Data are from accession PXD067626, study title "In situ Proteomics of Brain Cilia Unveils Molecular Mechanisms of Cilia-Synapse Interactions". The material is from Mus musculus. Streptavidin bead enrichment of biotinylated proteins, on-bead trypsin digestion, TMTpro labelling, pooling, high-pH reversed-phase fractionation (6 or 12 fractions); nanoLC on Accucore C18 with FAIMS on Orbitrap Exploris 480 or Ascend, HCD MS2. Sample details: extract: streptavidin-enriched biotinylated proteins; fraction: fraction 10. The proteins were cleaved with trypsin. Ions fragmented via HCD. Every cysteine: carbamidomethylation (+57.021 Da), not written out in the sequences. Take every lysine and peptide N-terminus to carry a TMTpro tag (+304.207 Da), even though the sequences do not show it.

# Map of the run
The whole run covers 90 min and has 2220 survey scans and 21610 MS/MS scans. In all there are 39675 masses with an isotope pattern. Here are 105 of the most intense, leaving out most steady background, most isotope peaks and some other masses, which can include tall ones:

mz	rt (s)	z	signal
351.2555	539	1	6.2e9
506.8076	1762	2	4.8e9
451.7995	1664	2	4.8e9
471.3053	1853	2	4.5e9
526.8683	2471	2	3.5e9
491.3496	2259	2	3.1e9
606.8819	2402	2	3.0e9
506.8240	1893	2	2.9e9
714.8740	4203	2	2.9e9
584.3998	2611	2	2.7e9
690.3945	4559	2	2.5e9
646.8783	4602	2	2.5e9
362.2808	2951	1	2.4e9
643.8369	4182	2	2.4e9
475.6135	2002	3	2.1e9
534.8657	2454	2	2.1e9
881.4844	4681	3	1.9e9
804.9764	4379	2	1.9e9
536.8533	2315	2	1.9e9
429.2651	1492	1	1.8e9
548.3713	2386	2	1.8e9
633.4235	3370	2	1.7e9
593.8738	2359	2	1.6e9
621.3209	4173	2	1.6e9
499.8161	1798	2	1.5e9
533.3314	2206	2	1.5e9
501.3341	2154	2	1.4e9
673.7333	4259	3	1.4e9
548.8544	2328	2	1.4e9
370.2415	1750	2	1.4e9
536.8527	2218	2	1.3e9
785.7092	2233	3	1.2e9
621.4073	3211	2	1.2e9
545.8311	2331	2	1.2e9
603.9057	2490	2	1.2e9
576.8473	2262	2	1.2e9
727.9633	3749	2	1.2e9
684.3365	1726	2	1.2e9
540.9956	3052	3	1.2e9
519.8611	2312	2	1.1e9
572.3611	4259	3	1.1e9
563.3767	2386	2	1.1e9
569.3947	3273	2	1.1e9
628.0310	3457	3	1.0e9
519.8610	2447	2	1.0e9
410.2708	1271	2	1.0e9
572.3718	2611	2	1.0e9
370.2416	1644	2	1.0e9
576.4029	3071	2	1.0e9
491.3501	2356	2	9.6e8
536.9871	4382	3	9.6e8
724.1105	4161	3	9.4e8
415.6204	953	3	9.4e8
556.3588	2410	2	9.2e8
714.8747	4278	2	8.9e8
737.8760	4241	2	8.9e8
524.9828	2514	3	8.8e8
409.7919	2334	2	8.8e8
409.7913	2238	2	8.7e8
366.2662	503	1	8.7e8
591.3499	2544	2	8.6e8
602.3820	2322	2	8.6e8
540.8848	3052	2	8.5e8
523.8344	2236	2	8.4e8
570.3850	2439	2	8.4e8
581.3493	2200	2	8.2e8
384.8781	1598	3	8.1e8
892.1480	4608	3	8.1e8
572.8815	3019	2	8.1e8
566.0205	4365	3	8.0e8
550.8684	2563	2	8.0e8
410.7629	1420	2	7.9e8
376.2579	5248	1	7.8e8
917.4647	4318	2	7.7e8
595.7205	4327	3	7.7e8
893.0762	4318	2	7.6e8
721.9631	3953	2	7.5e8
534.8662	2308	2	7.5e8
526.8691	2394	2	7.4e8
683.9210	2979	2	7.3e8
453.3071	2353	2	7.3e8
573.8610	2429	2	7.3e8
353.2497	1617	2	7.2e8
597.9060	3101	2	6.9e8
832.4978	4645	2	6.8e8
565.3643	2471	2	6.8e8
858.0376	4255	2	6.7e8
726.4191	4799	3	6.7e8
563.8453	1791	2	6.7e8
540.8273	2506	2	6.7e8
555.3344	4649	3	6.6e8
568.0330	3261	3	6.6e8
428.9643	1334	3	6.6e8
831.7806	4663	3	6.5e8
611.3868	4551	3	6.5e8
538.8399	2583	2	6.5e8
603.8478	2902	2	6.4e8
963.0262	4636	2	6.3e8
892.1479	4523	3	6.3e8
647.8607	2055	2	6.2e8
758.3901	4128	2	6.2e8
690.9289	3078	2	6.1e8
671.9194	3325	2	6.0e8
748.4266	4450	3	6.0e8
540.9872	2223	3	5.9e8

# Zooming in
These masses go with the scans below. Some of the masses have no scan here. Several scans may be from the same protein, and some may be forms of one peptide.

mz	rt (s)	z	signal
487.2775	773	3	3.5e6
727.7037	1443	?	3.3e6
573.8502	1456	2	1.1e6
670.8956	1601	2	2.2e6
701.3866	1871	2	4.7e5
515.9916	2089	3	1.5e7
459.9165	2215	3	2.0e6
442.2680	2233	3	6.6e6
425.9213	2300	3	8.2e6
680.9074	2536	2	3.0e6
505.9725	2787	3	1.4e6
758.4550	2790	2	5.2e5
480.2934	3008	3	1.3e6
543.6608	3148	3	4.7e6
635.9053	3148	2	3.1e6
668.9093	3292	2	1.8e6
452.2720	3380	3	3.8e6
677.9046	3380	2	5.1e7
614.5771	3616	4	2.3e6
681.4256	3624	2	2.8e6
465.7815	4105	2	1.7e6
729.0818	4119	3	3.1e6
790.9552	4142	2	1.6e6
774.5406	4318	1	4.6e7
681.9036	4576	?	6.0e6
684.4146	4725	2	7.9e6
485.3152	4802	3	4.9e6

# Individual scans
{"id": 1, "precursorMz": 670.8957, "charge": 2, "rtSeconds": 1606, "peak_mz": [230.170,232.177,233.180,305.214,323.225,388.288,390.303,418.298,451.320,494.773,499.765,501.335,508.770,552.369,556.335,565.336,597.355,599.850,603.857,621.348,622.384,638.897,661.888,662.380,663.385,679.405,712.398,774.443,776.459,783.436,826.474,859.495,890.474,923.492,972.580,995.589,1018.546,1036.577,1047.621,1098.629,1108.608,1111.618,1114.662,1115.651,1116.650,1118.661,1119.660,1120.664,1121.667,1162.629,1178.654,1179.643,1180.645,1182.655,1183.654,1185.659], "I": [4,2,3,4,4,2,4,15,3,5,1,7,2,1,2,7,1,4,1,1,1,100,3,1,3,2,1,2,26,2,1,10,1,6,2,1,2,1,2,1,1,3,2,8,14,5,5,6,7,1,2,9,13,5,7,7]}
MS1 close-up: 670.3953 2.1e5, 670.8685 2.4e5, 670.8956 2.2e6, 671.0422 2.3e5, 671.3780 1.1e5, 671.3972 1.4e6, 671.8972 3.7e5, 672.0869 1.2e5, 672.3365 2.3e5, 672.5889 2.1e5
Proposed peptides:
* LM[+15.9949]PGGNK, 98%
Source protein: 6-phosphogluconate dehydrogenase, decarboxylating (Pgd, Q9DCD0)
Peak annotations:
451.32 y1+
622.38 y3+
679.41 y4+
776.46 y5+
923.49 y6+
418.30 b1+
565.34 b2+
890.47 b6+
859.50 y6-CH4SO+
501.34 b2-CH4SO+
826.47 b6-CH4SO+
390.30 a1+
638.90 precursor-CH4SO++
661.89 precursor-H2O++
305.21 intact tag

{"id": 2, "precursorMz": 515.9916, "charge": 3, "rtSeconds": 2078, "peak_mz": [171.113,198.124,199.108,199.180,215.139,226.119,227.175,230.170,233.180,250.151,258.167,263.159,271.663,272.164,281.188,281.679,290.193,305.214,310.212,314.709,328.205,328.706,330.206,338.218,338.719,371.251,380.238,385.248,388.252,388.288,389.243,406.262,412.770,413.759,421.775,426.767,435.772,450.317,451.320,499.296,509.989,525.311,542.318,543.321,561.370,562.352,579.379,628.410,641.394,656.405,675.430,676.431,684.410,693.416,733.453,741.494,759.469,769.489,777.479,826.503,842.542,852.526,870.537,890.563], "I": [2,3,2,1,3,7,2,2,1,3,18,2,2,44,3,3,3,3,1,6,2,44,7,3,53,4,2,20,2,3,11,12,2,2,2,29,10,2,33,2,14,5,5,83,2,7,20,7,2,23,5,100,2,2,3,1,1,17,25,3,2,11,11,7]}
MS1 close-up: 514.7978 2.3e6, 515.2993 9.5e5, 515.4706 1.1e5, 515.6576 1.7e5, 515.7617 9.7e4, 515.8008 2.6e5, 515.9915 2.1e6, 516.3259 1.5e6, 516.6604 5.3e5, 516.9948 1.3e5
Proposed peptides:
* THILTPQK, 99%
Source protein: Syntaxin-binding protein 1 (Stxbp1, O08599)
Peak annotations:
451.32 y1+
579.38 y2+
290.19 y2++
676.43 y3+
338.72 y3++
777.48 y4+
389.24 y4++
890.56 y5+
406.26 b1+
543.32 b2+
272.16 b2++
656.41 b3+
328.71 b3++
769.49 b4+
385.25 b4++
870.54 b5+
435.77 b5++
561.37 y2-H2O+
562.35 y2-NH3+
281.68 y2-NH3++
330.21 y3-NH3++
759.47 y4-H2O+
380.24 y4-H2O++
525.31 b2-H2O+
263.16 b2-H2O++
852.53 b5-H2O+
426.77 b5-H2O++
628.41 a3+
741.49 a4+
842.54 a5+
509.99 precursor-H2O+++
171.11 int TP-CO
198.12 int PQ-CO
199.11 int TP
199.18 int IL-CO
215.14 int LT
226.12 int PQ
227.18 int IL
305.21 intact tag

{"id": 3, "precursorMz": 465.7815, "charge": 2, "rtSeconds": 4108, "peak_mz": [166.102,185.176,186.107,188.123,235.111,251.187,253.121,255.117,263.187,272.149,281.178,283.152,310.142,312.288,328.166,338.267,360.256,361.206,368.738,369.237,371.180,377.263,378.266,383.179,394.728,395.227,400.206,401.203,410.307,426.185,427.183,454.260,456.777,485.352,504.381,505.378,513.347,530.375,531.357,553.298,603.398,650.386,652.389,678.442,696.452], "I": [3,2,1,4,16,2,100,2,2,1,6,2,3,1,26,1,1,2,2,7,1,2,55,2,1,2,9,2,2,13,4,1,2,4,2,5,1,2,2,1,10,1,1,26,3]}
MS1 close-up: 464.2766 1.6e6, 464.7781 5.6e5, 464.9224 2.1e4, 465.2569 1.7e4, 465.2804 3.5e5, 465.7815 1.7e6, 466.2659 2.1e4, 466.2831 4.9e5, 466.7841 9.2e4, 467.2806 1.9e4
Proposed peptides: no confident match

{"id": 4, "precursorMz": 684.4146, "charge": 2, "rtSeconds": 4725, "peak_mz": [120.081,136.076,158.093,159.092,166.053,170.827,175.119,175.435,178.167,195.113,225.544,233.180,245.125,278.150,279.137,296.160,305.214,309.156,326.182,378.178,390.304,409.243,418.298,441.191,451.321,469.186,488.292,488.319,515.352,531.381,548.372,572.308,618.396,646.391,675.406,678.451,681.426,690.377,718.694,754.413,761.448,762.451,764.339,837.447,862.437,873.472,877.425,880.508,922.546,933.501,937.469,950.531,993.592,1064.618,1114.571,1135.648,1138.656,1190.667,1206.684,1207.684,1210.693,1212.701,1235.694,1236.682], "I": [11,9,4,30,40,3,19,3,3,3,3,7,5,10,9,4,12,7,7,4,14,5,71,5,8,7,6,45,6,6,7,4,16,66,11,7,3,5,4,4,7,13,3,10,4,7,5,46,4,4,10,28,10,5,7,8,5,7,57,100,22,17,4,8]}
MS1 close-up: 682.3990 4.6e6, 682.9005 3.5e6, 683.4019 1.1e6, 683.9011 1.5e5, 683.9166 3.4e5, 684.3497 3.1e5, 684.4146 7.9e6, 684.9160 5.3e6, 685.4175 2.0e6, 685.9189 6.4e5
Proposed peptides:
* ILFSDILSR, 98%
Source protein: Ubiquitin-protein ligase E3B (Ube3b, Q9ES34)
Peak annotations:
175.12 y1+
488.32 y4+
690.38 y6+
837.45 y7+
950.53 y8+
418.30 b1+
531.38 b2+
678.45 b3+
880.51 b5+
993.59 b6+
158.09 y1-NH3+
245.13 y2-NH3+
933.50 y8-NH3+
390.30 a1+
675.41 precursor-H2O++
120.08 immonium F
305.21 intact tag

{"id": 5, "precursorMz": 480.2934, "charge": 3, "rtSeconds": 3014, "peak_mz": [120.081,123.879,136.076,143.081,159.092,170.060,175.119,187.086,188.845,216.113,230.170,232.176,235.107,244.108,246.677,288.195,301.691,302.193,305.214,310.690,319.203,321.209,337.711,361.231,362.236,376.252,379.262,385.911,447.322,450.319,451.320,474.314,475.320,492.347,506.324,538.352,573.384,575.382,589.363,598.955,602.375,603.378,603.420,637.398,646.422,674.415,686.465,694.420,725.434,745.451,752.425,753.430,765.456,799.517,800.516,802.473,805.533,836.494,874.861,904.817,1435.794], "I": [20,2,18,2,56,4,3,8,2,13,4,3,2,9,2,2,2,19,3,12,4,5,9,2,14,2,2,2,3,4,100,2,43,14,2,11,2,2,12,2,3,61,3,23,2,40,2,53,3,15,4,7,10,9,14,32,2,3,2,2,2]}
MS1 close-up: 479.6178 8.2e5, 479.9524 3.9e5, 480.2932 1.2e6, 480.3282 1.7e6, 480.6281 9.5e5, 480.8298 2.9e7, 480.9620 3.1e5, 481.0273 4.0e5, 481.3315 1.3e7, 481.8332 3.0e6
Proposed peptides:
* GLQAAGWK, 99%
Source protein: RUS family member 1 (Rusf1, Q91W34)
Peak annotations:
451.32 y1+
637.40 y2+
319.20 y2++
694.42 y3+
765.46 y4+
836.49 y5+
362.24 b1+
475.32 b2+
603.38 b3+
674.42 b4+
745.45 b5+
802.47 b6+
310.69 y2-NH3++
447.32 a2+
575.38 a3+
646.42 a4+
143.08 int AA
216.11 int GW-CO
244.11 int GW
159.09 immonium W
305.21 intact tag

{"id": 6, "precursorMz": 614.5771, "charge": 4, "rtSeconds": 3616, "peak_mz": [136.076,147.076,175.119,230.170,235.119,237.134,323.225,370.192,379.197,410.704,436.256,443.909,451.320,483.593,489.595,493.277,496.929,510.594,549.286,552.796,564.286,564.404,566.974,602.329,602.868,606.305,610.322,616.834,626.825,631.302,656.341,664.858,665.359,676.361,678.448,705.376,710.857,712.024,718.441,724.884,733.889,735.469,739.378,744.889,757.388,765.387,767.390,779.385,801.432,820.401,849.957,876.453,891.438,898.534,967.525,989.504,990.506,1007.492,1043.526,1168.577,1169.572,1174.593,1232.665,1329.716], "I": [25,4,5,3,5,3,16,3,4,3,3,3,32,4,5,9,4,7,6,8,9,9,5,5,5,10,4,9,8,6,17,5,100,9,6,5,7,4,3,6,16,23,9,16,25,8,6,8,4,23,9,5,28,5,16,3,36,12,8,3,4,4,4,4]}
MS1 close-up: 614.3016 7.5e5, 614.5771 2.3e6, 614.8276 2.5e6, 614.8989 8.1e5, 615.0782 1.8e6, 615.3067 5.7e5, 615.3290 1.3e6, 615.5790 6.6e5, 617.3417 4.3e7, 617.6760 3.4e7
Proposed peptides:
* MGYTPLHVGCHYGNIK, 99%
Source protein: Ankyrin-3 (Ank3, G5E8K5)
Peak annotations:
451.32 y1+
564.40 y2+
678.45 y3+
735.47 y4+
898.53 y5+
626.83 y8++
676.36 y9++
744.89 y10++
496.93 y10+++
801.43 y11++
849.96 y12++
566.97 y12+++
436.26 b1+
493.28 b2+
656.34 b3+
757.39 b4+
967.53 b6+
552.80 b7++
602.33 b8++
710.86 b10++
779.39 b11++
631.30 b14+++
718.44 y4-NH3+
739.38 b4-H2O+
610.32 precursor-NH3++++
237.13 int HV
136.08 immonium Y

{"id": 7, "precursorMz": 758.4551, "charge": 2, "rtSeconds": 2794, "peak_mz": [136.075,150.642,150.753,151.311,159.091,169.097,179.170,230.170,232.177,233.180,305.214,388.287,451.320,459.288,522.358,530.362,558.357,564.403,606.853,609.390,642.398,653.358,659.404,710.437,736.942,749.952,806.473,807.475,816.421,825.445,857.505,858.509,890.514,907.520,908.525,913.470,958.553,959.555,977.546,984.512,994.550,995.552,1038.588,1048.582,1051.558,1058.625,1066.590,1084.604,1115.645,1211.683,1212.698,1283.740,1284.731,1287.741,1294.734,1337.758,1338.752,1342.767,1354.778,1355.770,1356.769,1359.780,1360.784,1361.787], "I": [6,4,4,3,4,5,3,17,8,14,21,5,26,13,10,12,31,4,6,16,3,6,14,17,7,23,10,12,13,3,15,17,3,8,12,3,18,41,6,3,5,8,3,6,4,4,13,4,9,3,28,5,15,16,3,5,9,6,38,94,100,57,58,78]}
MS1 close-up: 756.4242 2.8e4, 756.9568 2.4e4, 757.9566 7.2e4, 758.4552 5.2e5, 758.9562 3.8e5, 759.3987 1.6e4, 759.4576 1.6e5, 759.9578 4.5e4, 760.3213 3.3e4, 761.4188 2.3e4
Proposed peptides:
* PGVTFTSAK, 99%
Source protein: (E3-independent) E2 ubiquitin-conjugating enzyme UBE2O (Ube2o, Q6ZPJ3)
Peak annotations:
451.32 y1+
522.36 y2+
609.39 y3+
710.44 y4+
857.51 y5+
958.55 y6+
459.29 b2+
558.36 b3+
659.40 b4+
806.47 b5+
907.52 b6+
994.55 b7+
530.36 a3+
305.21 intact tag

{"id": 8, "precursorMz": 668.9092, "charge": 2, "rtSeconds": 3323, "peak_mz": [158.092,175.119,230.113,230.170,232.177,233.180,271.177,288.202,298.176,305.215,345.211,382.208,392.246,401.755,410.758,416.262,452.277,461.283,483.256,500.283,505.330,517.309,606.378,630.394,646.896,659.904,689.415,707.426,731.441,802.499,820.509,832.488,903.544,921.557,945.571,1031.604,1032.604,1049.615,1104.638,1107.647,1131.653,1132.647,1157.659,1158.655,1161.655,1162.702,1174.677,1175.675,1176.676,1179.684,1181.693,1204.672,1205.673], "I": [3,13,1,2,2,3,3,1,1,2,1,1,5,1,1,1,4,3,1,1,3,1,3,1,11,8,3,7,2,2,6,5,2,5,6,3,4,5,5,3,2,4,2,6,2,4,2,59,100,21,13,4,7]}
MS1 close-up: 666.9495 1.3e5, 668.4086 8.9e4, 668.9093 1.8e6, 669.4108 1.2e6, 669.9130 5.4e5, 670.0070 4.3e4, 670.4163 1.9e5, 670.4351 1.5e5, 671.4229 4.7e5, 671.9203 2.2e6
Proposed peptides:
* SLTTLTQIR, 99%
Source protein: Ubiquitin-protein ligase E3B (Ube3b, Q9ES34)
Peak annotations:
175.12 y1+
288.20 y2+
416.26 y3+
517.31 y4+
630.39 y5+
731.44 y6+
832.49 y7+
945.57 y8+
392.25 b1+
505.33 b2+
606.38 b3+
707.43 b4+
820.51 b5+
921.56 b6+
1049.62 b7+
1162.70 b8+
158.09 y1-NH3+
271.18 y2-NH3+
500.28 y4-NH3+
689.42 b4-H2O+
802.50 b5-H2O+
903.54 b6-H2O+
1031.60 b7-H2O+
659.90 precursor-H2O++
305.22 intact tag

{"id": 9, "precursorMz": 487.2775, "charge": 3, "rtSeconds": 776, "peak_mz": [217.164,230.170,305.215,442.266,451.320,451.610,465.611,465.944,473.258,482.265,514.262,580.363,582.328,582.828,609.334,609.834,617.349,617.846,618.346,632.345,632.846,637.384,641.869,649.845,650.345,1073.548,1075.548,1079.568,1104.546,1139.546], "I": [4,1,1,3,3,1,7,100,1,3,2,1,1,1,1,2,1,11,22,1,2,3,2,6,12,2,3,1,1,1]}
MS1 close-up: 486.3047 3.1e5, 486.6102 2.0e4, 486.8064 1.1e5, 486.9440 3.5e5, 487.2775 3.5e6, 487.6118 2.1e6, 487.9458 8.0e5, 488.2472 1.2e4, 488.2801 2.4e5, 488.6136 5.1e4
Proposed peptides:
* RM[+15.9949]NTGEK, 90%
Source protein: Syntaxin-binding protein 1 (Stxbp1, O08599)
Peak annotations:
451.32 y1+
580.36 y2+
637.38 y3+
465.94 precursor-CH4SO+++
305.22 intact tag

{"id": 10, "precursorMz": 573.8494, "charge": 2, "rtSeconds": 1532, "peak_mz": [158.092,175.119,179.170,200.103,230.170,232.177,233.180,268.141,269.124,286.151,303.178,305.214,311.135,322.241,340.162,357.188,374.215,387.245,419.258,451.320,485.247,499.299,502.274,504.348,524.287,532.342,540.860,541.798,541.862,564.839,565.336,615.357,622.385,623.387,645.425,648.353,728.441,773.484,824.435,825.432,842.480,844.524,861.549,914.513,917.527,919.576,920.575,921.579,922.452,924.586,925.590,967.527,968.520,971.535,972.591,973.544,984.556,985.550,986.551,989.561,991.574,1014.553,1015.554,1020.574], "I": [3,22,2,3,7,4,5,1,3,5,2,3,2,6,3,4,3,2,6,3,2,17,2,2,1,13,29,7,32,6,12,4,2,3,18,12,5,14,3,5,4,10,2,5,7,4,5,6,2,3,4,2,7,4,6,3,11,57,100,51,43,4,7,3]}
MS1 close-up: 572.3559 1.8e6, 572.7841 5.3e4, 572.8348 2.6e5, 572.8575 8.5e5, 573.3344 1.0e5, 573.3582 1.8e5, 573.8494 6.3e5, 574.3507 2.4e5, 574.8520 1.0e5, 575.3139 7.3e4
Proposed peptides:
* NLIQAQR, 99%
Source protein: 6-phosphogluconate dehydrogenase, decarboxylating (Pgd, Q9DCD0)
Peak annotations:
175.12 y1+
303.18 y2+
374.22 y3+
502.27 y4+
615.36 y5+
728.44 y6+
419.26 b1+
532.34 b2+
645.43 b3+
773.48 b4+
844.52 b5+
158.09 y1-NH3+
286.15 y2-NH3+
357.19 y3-NH3+
485.25 y4-NH3+
504.35 a2+
564.84 precursor-H2O++
565.34 precursor-NH3++
305.21 intact tag

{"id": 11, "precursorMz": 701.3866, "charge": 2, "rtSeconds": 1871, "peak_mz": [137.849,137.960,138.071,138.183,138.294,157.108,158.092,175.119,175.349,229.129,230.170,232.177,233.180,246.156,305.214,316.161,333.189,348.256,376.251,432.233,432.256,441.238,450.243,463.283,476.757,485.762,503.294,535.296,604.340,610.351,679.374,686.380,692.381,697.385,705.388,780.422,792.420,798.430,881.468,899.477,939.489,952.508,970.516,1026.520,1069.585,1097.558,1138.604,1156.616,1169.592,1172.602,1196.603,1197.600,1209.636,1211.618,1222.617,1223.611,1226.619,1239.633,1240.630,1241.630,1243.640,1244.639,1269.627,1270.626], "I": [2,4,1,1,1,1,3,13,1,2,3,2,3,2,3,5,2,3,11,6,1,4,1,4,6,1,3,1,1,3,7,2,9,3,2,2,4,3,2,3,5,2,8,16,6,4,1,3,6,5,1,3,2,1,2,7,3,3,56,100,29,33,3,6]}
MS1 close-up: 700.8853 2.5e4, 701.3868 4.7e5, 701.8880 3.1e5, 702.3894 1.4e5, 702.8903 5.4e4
Proposed peptides:
* ASFSTTAVSAR, 99%
Source protein: Syntaxin-binding protein 1 (Stxbp1, O08599)
Peak annotations:
175.12 y1+
246.16 y2+
333.19 y3+
432.26 y4+
503.29 y5+
604.34 y6+
705.39 y7+
792.42 y8+
939.49 y9+
1026.52 y10+
376.25 b1+
463.28 b2+
610.35 b3+
697.39 b4+
798.43 b5+
899.48 b6+
970.52 b7+
1069.59 b8+
1156.62 b9+
157.11 y1-H2O+
158.09 y1-NH3+
229.13 y2-NH3+
316.16 y3-NH3+
679.37 b4-H2O+
780.42 b5-H2O+
881.47 b6-H2O+
952.51 b7-H2O+
1138.60 b9-H2O+
1209.64 b10-H2O+
348.26 a1+
692.38 precursor-H2O++
305.21 intact tag

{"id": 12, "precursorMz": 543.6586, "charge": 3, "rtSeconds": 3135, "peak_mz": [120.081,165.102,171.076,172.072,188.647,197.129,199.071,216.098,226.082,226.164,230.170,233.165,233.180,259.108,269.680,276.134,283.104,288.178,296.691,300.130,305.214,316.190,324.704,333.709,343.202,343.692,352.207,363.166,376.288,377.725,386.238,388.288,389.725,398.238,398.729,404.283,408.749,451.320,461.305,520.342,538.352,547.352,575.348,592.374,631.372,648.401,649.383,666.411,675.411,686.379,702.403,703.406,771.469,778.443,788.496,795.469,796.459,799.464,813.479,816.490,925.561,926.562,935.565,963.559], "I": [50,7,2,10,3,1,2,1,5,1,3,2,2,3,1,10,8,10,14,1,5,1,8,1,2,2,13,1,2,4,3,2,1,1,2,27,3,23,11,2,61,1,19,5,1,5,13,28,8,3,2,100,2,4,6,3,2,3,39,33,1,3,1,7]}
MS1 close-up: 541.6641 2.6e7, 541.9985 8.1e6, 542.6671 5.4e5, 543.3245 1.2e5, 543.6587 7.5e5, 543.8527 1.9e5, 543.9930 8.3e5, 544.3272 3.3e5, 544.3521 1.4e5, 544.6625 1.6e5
Proposed peptides:
* VGNQIFQSK, 99%
Source protein: Extended synaptotagmin-2 (Esyt2, Q3TZZ7)
Peak annotations:
451.32 y1+
226.16 y1++
538.35 y2+
269.68 y2++
666.41 y3+
333.71 y3++
813.48 y4+
926.56 y5+
404.28 b1+
461.31 b2+
575.35 b3+
703.41 b4+
816.49 b5+
963.56 b6+
520.34 y2-H2O+
648.40 y3-H2O+
649.38 y3-NH3+
324.70 y3-H2O++
795.47 y4-H2O+
796.46 y4-NH3+
398.24 y4-H2O++
398.73 y4-NH3++
686.38 b4-NH3+
799.46 b5-NH3+
376.29 a1+
547.35 a3+
675.41 a4+
788.50 a5+
935.57 a6+
172.07 int GN
216.10 int QS
276.13 int FQ
300.13 int GNQ
363.17 int FQS
120.08 immonium F
305.21 intact tag

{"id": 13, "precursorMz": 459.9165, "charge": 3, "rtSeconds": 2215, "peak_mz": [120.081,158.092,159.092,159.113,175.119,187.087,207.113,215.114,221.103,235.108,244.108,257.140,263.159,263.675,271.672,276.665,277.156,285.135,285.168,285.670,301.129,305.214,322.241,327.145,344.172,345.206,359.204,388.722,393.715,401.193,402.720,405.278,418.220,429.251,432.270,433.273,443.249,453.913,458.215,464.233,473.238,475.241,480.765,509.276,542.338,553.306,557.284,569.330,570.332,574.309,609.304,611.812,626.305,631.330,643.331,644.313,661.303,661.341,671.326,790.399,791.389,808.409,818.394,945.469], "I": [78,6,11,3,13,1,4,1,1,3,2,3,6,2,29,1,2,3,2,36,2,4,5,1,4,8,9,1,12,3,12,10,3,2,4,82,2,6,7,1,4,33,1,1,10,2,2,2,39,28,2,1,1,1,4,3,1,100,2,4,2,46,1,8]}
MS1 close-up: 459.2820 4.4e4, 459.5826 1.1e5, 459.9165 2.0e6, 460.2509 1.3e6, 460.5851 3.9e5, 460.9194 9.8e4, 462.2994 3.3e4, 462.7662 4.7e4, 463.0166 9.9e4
Proposed peptides:
* QHFSVGGWR, 99%
Source protein: (E3-independent) E2 ubiquitin-conjugating enzyme UBE2O (Ube2o, Q6ZPJ3)
Peak annotations:
175.12 y1+
418.22 y3+
475.24 y4+
574.31 y5+
661.34 y6+
808.41 y7+
945.47 y8+
473.24 y8++
433.27 b1+
570.33 b2+
285.67 b2++
359.20 b3++
402.72 b4++
480.77 b6++
509.28 b7++
158.09 y1-NH3+
344.17 y2-NH3+
401.19 y3-NH3+
458.22 y4-NH3+
557.28 y5-NH3+
643.33 y6-H2O+
644.31 y6-NH3+
790.40 y7-H2O+
791.39 y7-NH3+
464.23 y8-H2O++
553.31 b2-NH3+
276.67 b2-H2O++
277.16 b2-NH3++
393.72 b4-H2O++
443.25 b5-H2O++
405.28 a1+
542.34 a2+
453.91 precursor-H2O+++
207.11 int FS-CO
235.11 int FS
244.11 int GW
257.14 int HF-CO
285.14 int HF
301.13 int GGW
120.08 immonium F
159.09 immonium W
305.21 intact tag

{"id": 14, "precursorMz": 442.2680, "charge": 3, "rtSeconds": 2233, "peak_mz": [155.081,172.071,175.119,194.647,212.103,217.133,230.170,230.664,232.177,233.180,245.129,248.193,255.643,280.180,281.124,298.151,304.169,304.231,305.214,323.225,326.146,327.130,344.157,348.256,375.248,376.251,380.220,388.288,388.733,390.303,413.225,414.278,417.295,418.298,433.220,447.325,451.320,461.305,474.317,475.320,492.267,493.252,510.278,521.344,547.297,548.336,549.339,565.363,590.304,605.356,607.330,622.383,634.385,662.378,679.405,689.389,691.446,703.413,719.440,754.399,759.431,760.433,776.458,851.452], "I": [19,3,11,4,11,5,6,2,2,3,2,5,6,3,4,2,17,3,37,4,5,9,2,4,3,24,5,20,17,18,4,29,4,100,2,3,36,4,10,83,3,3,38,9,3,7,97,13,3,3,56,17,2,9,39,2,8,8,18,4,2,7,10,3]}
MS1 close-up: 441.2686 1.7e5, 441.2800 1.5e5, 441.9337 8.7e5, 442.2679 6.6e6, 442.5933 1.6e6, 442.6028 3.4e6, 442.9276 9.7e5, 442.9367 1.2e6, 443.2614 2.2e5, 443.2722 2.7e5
Compared with scan 1, this peptide measures about 15.99 Da lighter. Recurring here: scan 1's b1+, y1+, y3+, y4+ and y5+. Moved by the same mass: scan 1's b2+ to 549.34.
Proposed peptides:
* LMPGGNK, 99%
Source protein: 6-phosphogluconate dehydrogenase, decarboxylating (Pgd, Q9DCD0)
Peak annotations:
451.32 y1+
565.36 y2+
622.38 y3+
679.41 y4+
776.46 y5+
388.73 y5++
418.30 b1+
549.34 b2+
703.41 b4+
760.43 b5+
548.34 y2-NH3+
605.36 y3-NH3+
662.38 y4-NH3+
759.43 y5-NH3+
380.22 y5-NH3++
390.30 a1+
521.34 a2+
155.08 int PG
172.07 int GN
212.10 int PGG
326.15 int PGGN
305.21 intact tag

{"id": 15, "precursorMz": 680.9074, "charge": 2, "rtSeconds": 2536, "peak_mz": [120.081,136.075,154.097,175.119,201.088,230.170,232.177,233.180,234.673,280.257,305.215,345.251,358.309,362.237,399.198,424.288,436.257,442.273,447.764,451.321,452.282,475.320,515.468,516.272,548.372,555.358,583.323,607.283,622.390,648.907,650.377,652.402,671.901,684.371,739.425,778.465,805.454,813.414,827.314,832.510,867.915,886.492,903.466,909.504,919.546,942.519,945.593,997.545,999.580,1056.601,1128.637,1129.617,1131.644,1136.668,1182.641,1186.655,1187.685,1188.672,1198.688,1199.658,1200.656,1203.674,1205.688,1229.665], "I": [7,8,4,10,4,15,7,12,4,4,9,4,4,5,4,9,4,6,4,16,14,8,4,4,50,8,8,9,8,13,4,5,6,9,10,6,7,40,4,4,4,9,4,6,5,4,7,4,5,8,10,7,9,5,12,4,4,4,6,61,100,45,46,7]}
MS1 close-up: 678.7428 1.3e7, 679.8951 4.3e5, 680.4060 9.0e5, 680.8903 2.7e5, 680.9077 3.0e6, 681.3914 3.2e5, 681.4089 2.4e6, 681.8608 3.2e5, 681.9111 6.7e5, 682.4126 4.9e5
Proposed peptides: unassigned

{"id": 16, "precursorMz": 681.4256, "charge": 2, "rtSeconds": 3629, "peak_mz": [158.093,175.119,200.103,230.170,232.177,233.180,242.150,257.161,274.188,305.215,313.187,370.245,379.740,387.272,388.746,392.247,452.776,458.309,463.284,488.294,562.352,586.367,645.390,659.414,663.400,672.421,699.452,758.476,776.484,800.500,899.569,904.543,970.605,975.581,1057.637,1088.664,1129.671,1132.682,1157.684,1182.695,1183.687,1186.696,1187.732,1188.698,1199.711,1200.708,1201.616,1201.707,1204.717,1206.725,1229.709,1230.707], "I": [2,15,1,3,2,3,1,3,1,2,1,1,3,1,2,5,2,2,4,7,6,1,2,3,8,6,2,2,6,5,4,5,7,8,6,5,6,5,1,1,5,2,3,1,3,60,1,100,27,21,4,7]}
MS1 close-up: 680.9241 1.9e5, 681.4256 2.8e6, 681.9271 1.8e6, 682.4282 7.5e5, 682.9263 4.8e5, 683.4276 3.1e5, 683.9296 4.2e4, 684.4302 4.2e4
Proposed peptides:
* SAVTIQALVR, 99%
Source protein: Ubiquitin-protein ligase E3B (Ube3b, Q9ES34)
Peak annotations:
175.12 y1+
274.19 y2+
387.27 y3+
458.31 y4+
586.37 y5+
699.45 y6+
800.50 y7+
899.57 y8+
970.61 y9+
392.25 b1+
463.28 b2+
562.35 b3+
663.40 b4+
776.48 b5+
904.54 b6+
975.58 b7+
1088.66 b8+
1187.73 b9+
158.09 y1-NH3+
257.16 y2-NH3+
370.25 y3-NH3+
645.39 b4-H2O+
758.48 b5-H2O+
672.42 precursor-H2O++
313.19 int IQA
305.22 intact tag

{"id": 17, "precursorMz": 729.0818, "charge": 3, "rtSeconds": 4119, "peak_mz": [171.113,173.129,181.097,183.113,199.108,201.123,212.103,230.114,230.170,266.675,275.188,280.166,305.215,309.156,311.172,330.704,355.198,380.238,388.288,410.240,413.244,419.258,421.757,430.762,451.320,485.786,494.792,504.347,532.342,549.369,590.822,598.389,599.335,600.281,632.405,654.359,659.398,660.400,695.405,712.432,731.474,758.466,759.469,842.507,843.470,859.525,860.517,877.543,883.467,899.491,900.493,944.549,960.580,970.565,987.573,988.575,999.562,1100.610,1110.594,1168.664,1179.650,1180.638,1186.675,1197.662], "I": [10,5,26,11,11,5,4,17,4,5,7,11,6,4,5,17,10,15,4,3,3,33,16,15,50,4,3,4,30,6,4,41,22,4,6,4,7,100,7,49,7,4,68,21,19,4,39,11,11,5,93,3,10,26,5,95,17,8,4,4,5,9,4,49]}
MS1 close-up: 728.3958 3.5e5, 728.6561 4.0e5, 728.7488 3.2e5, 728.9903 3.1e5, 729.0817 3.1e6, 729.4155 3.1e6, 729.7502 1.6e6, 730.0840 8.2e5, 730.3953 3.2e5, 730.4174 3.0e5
Proposed peptides:
* NLQVTQPTVGMNFK, 99%
Source protein: Small ribosomal subunit protein eS17 (Rps17, P63276)
Peak annotations:
451.32 y1+
598.39 y2+
712.43 y3+
843.47 y4+
900.49 y5+
999.56 y6+
1100.61 y7+
1197.66 y8+
599.34 y8++
419.26 b1+
532.34 b2+
660.40 b3+
759.47 b4+
860.52 b5+
988.58 b6+
1186.68 b8+
695.41 y3-NH3+
883.47 y5-NH3+
1179.65 y8-H2O+
1180.64 y8-NH3+
590.82 y8-NH3++
654.36 y9-H2O++
842.51 b5-H2O+
970.57 b6-H2O+
1168.66 b8-H2O+
504.35 a2+
632.41 a3+
731.47 a4+
960.58 a6+
171.11 int PT-CO
173.13 int VT-CO
181.10 int PT-H2O
183.11 int VT-H2O
199.11 int PT
201.12 int VT
212.10 int TQ-H2O
230.11 int TQ
355.20 int PTVG
600.28 int PTVGMN
305.22 intact tag

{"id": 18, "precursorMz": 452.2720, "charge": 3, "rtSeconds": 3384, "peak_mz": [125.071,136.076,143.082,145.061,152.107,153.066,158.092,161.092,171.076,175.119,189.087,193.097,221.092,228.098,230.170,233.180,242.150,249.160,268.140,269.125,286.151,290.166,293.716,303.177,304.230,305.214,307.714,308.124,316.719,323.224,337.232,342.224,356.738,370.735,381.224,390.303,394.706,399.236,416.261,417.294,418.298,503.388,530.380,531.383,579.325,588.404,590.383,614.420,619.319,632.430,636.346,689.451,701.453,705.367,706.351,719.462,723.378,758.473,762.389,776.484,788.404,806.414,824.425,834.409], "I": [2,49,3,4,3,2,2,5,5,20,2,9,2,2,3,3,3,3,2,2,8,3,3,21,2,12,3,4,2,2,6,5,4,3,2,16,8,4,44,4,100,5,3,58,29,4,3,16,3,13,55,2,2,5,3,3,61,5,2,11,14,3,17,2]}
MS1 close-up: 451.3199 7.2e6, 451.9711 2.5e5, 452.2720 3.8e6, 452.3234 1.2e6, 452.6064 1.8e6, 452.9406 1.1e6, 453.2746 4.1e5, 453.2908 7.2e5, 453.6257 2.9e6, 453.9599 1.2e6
Proposed peptides:
* LLTSGYLQR, 99%
Source protein: Ubiquitin thioesterase OTUB1 (Otub1, Q7TQI3)
Peak annotations:
175.12 y1+
303.18 y2+
416.26 y3+
579.33 y4+
290.17 y4++
636.35 y5+
723.38 y6+
824.43 y7+
418.30 b1+
531.38 b2+
632.43 b3+
719.46 b4+
776.48 b5+
158.09 y1-NH3+
286.15 y2-NH3+
399.24 y3-NH3+
619.32 y5-NH3+
705.37 y6-H2O+
706.35 y6-NH3+
806.41 y7-H2O+
614.42 b3-H2O+
701.45 b4-H2O+
758.47 b5-H2O+
390.30 a1+
503.39 a2+
145.06 int SG
161.09 int TS-CO
171.08 int TS-H2O
189.09 int TS
193.10 int GY-CO
221.09 int GY
242.15 int LQ
308.12 int SGY
136.08 immonium Y
305.21 intact tag

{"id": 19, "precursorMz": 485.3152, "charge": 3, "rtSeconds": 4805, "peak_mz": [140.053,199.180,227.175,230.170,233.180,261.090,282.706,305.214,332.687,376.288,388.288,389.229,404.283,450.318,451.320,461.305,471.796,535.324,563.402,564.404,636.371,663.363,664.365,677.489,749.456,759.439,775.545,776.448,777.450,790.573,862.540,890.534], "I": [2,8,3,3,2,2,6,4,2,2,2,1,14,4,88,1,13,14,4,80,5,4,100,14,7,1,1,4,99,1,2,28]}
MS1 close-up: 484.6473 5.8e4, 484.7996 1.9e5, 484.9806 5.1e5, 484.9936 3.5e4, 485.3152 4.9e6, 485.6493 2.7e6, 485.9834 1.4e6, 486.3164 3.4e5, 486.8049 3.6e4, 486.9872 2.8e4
Proposed peptides:
* VMELLLK, 98%
Source protein: Ankyrin-3 (Ank3, G5E8K5) (or a close relative)
Peak annotations:
451.32 y1+
564.40 y2+
282.71 y2++
677.49 y3+
790.57 y4+
404.28 b1+
535.32 b2+
664.37 b3+
777.45 b4+
890.53 b5+
759.44 b4-H2O+
376.29 a1+
636.37 a3+
749.46 a4+
862.54 a5+
199.18 int LL-CO
227.18 int LL
261.09 int ME
305.21 intact tag

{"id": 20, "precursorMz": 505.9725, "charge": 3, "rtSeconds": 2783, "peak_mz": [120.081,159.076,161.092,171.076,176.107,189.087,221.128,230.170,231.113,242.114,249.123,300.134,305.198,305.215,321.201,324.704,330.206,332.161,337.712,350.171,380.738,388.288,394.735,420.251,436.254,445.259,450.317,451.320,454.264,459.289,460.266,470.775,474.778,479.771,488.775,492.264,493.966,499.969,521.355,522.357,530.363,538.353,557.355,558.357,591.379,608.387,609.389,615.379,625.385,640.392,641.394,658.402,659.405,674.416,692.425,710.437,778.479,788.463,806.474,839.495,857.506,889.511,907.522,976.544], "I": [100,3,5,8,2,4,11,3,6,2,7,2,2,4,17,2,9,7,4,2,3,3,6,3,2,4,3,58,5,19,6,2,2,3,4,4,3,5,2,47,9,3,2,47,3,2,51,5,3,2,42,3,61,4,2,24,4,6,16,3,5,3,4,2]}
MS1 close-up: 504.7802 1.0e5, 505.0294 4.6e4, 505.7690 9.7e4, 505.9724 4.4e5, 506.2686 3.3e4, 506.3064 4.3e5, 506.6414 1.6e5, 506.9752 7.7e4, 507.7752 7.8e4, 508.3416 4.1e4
Same neutral mass as scan 7, in a different charge state and at about the same time. Shared peaks include that scan's b4+, b5+, b6+, y1+, y2+, y3+, y4+ and y5+.
Proposed peptides:
* PGVTFTSAK, 99%
Source protein: (E3-independent) E2 ubiquitin-conjugating enzyme UBE2O (Ube2o, Q6ZPJ3)
Peak annotations:
451.32 y1+
522.36 y2+
609.39 y3+
305.20 y3++
710.44 y4+
857.51 y5+
459.29 b2+
558.36 b3+
659.41 b4+
806.47 b5+
907.52 b6+
591.38 y3-H2O+
692.43 y4-H2O+
839.50 y5-H2O+
420.25 y5-H2O++
470.78 y6-H2O++
641.39 b4-H2O+
788.46 b5-H2O+
889.51 b6-H2O+
976.54 b7-H2O+
530.36 a3+
778.48 a5+
499.97 precursor-H2O+++
159.08 int SA
161.09 int TS-CO
171.08 int TS-H2O
189.09 int TS
221.13 int TF-CO
231.11 int TF-H2O
249.12 int TF
332.16 int TFT-H2O
350.17 int TFT
120.08 immonium F
305.22 intact tag

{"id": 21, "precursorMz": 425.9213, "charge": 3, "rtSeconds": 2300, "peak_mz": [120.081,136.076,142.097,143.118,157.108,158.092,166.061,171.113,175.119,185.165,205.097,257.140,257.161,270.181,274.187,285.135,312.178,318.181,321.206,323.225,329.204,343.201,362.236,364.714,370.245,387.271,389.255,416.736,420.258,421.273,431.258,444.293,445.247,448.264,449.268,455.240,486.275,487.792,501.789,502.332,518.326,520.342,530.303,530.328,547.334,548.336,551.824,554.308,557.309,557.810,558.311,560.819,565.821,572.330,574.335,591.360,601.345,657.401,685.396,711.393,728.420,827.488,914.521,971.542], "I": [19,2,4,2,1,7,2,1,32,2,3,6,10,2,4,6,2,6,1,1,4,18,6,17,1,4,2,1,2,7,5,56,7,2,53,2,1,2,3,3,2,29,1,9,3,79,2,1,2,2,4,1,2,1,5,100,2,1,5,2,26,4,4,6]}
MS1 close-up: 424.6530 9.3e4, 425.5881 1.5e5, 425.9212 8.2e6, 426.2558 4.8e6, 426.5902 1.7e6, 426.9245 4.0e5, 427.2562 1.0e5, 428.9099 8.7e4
Proposed peptides:
* GSVHFGLVR, 99%
Source protein: (E3-independent) E2 ubiquitin-conjugating enzyme UBE2O (Ube2o, Q6ZPJ3)
Peak annotations:
175.12 y1+
274.19 y2+
387.27 y3+
444.29 y4+
591.36 y5+
728.42 y6+
364.71 y6++
827.49 y7+
914.52 y8+
362.24 b1+
449.27 b2+
548.34 b3+
685.40 b4+
343.20 b4++
416.74 b5++
445.25 b6++
501.79 b7++
157.11 y1-H2O+
158.09 y1-NH3+
257.16 y2-NH3+
370.25 y3-NH3+
574.34 y5-NH3+
711.39 y6-NH3+
431.26 b2-H2O+
530.33 b3-H2O+
421.27 a2+
520.34 a3+
657.40 a4+
143.12 int GL-CO
171.11 int GL
205.10 int FG
257.14 int HF-CO
270.18 int GLV
285.14 int HF
318.18 int FGL
455.24 int HFGL
120.08 immonium F

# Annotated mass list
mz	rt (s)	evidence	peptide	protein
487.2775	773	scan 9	RM[+15.9949]NTGEK	Stxbp1
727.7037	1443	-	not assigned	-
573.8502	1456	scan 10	NLIQAQR	Pgd
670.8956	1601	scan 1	LM[+15.9949]PGGNK	Pgd
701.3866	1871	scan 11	ASFSTTAVSAR	Stxbp1
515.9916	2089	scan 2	THILTPQK	Stxbp1
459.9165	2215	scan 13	QHFSVGGWR	Ube2o
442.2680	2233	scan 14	LMPGGNK	Pgd
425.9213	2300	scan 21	GSVHFGLVR	Ube2o
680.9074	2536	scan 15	not assigned	-
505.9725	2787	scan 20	PGVTFTSAK	Ube2o
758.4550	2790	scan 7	PGVTFTSAK	Ube2o
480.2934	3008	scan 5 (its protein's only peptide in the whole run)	GLQAAGWK	Rusf1 (rests on one peptide)
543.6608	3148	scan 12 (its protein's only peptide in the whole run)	VGNQIFQSK	Esyt2 (rests on one peptide)
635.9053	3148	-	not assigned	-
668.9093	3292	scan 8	SLTTLTQIR	Ube3b
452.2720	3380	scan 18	LLTSGYLQR	Otub1
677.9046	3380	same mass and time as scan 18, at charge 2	LLTSGYLQR	Otub1
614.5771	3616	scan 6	MGYTPLHVGCHYGNIK	Ank3
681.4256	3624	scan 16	SAVTIQALVR	Ube3b
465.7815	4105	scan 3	not assigned	-
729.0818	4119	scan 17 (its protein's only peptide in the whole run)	NLQVTQPTVGMNFK	Rps17 (rests on one peptide)
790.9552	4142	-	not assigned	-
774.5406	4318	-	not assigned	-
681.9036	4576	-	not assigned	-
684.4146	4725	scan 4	ILFSDILSR	Ube3b
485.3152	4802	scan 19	VMELLLK	Ank3 (or a close relative)

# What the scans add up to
- Scans 1, 10 and 14: 2 peptides of 6-phosphogluconate dehydrogenase, decarboxylating (Pgd, Q9DCD0). These scans cover residues 141-147 and 441-447 of its 483 residues.
- Scans 2, 9 and 11: 3 peptides of Syntaxin-binding protein 1 (Stxbp1, O08599). These scans cover residues 315-321, 508-518 and 570-577 of its 594 residues.
- Scans 4, 8 and 16: 3 peptides of Ubiquitin-protein ligase E3B (Ube3b, Q9ES34). These scans cover residues 32-41, 396-404 and 472-480 of its 1070 residues.
- Scans 6 and 19: 2 peptides of Ankyrin-3 (Ank3, G5E8K5). These scans cover residues 398-404 and 712-727 of its 1961 residues. 1 of the peptides could also come from a close relative.
- Scans 7, 13, 20 and 21: 3 peptides of (E3-independent) E2 ubiquitin-conjugating enzyme UBE2O (Ube2o, Q6ZPJ3). These scans cover residues 67-75, 914-922 and 1126-1134 of its 1288 residues.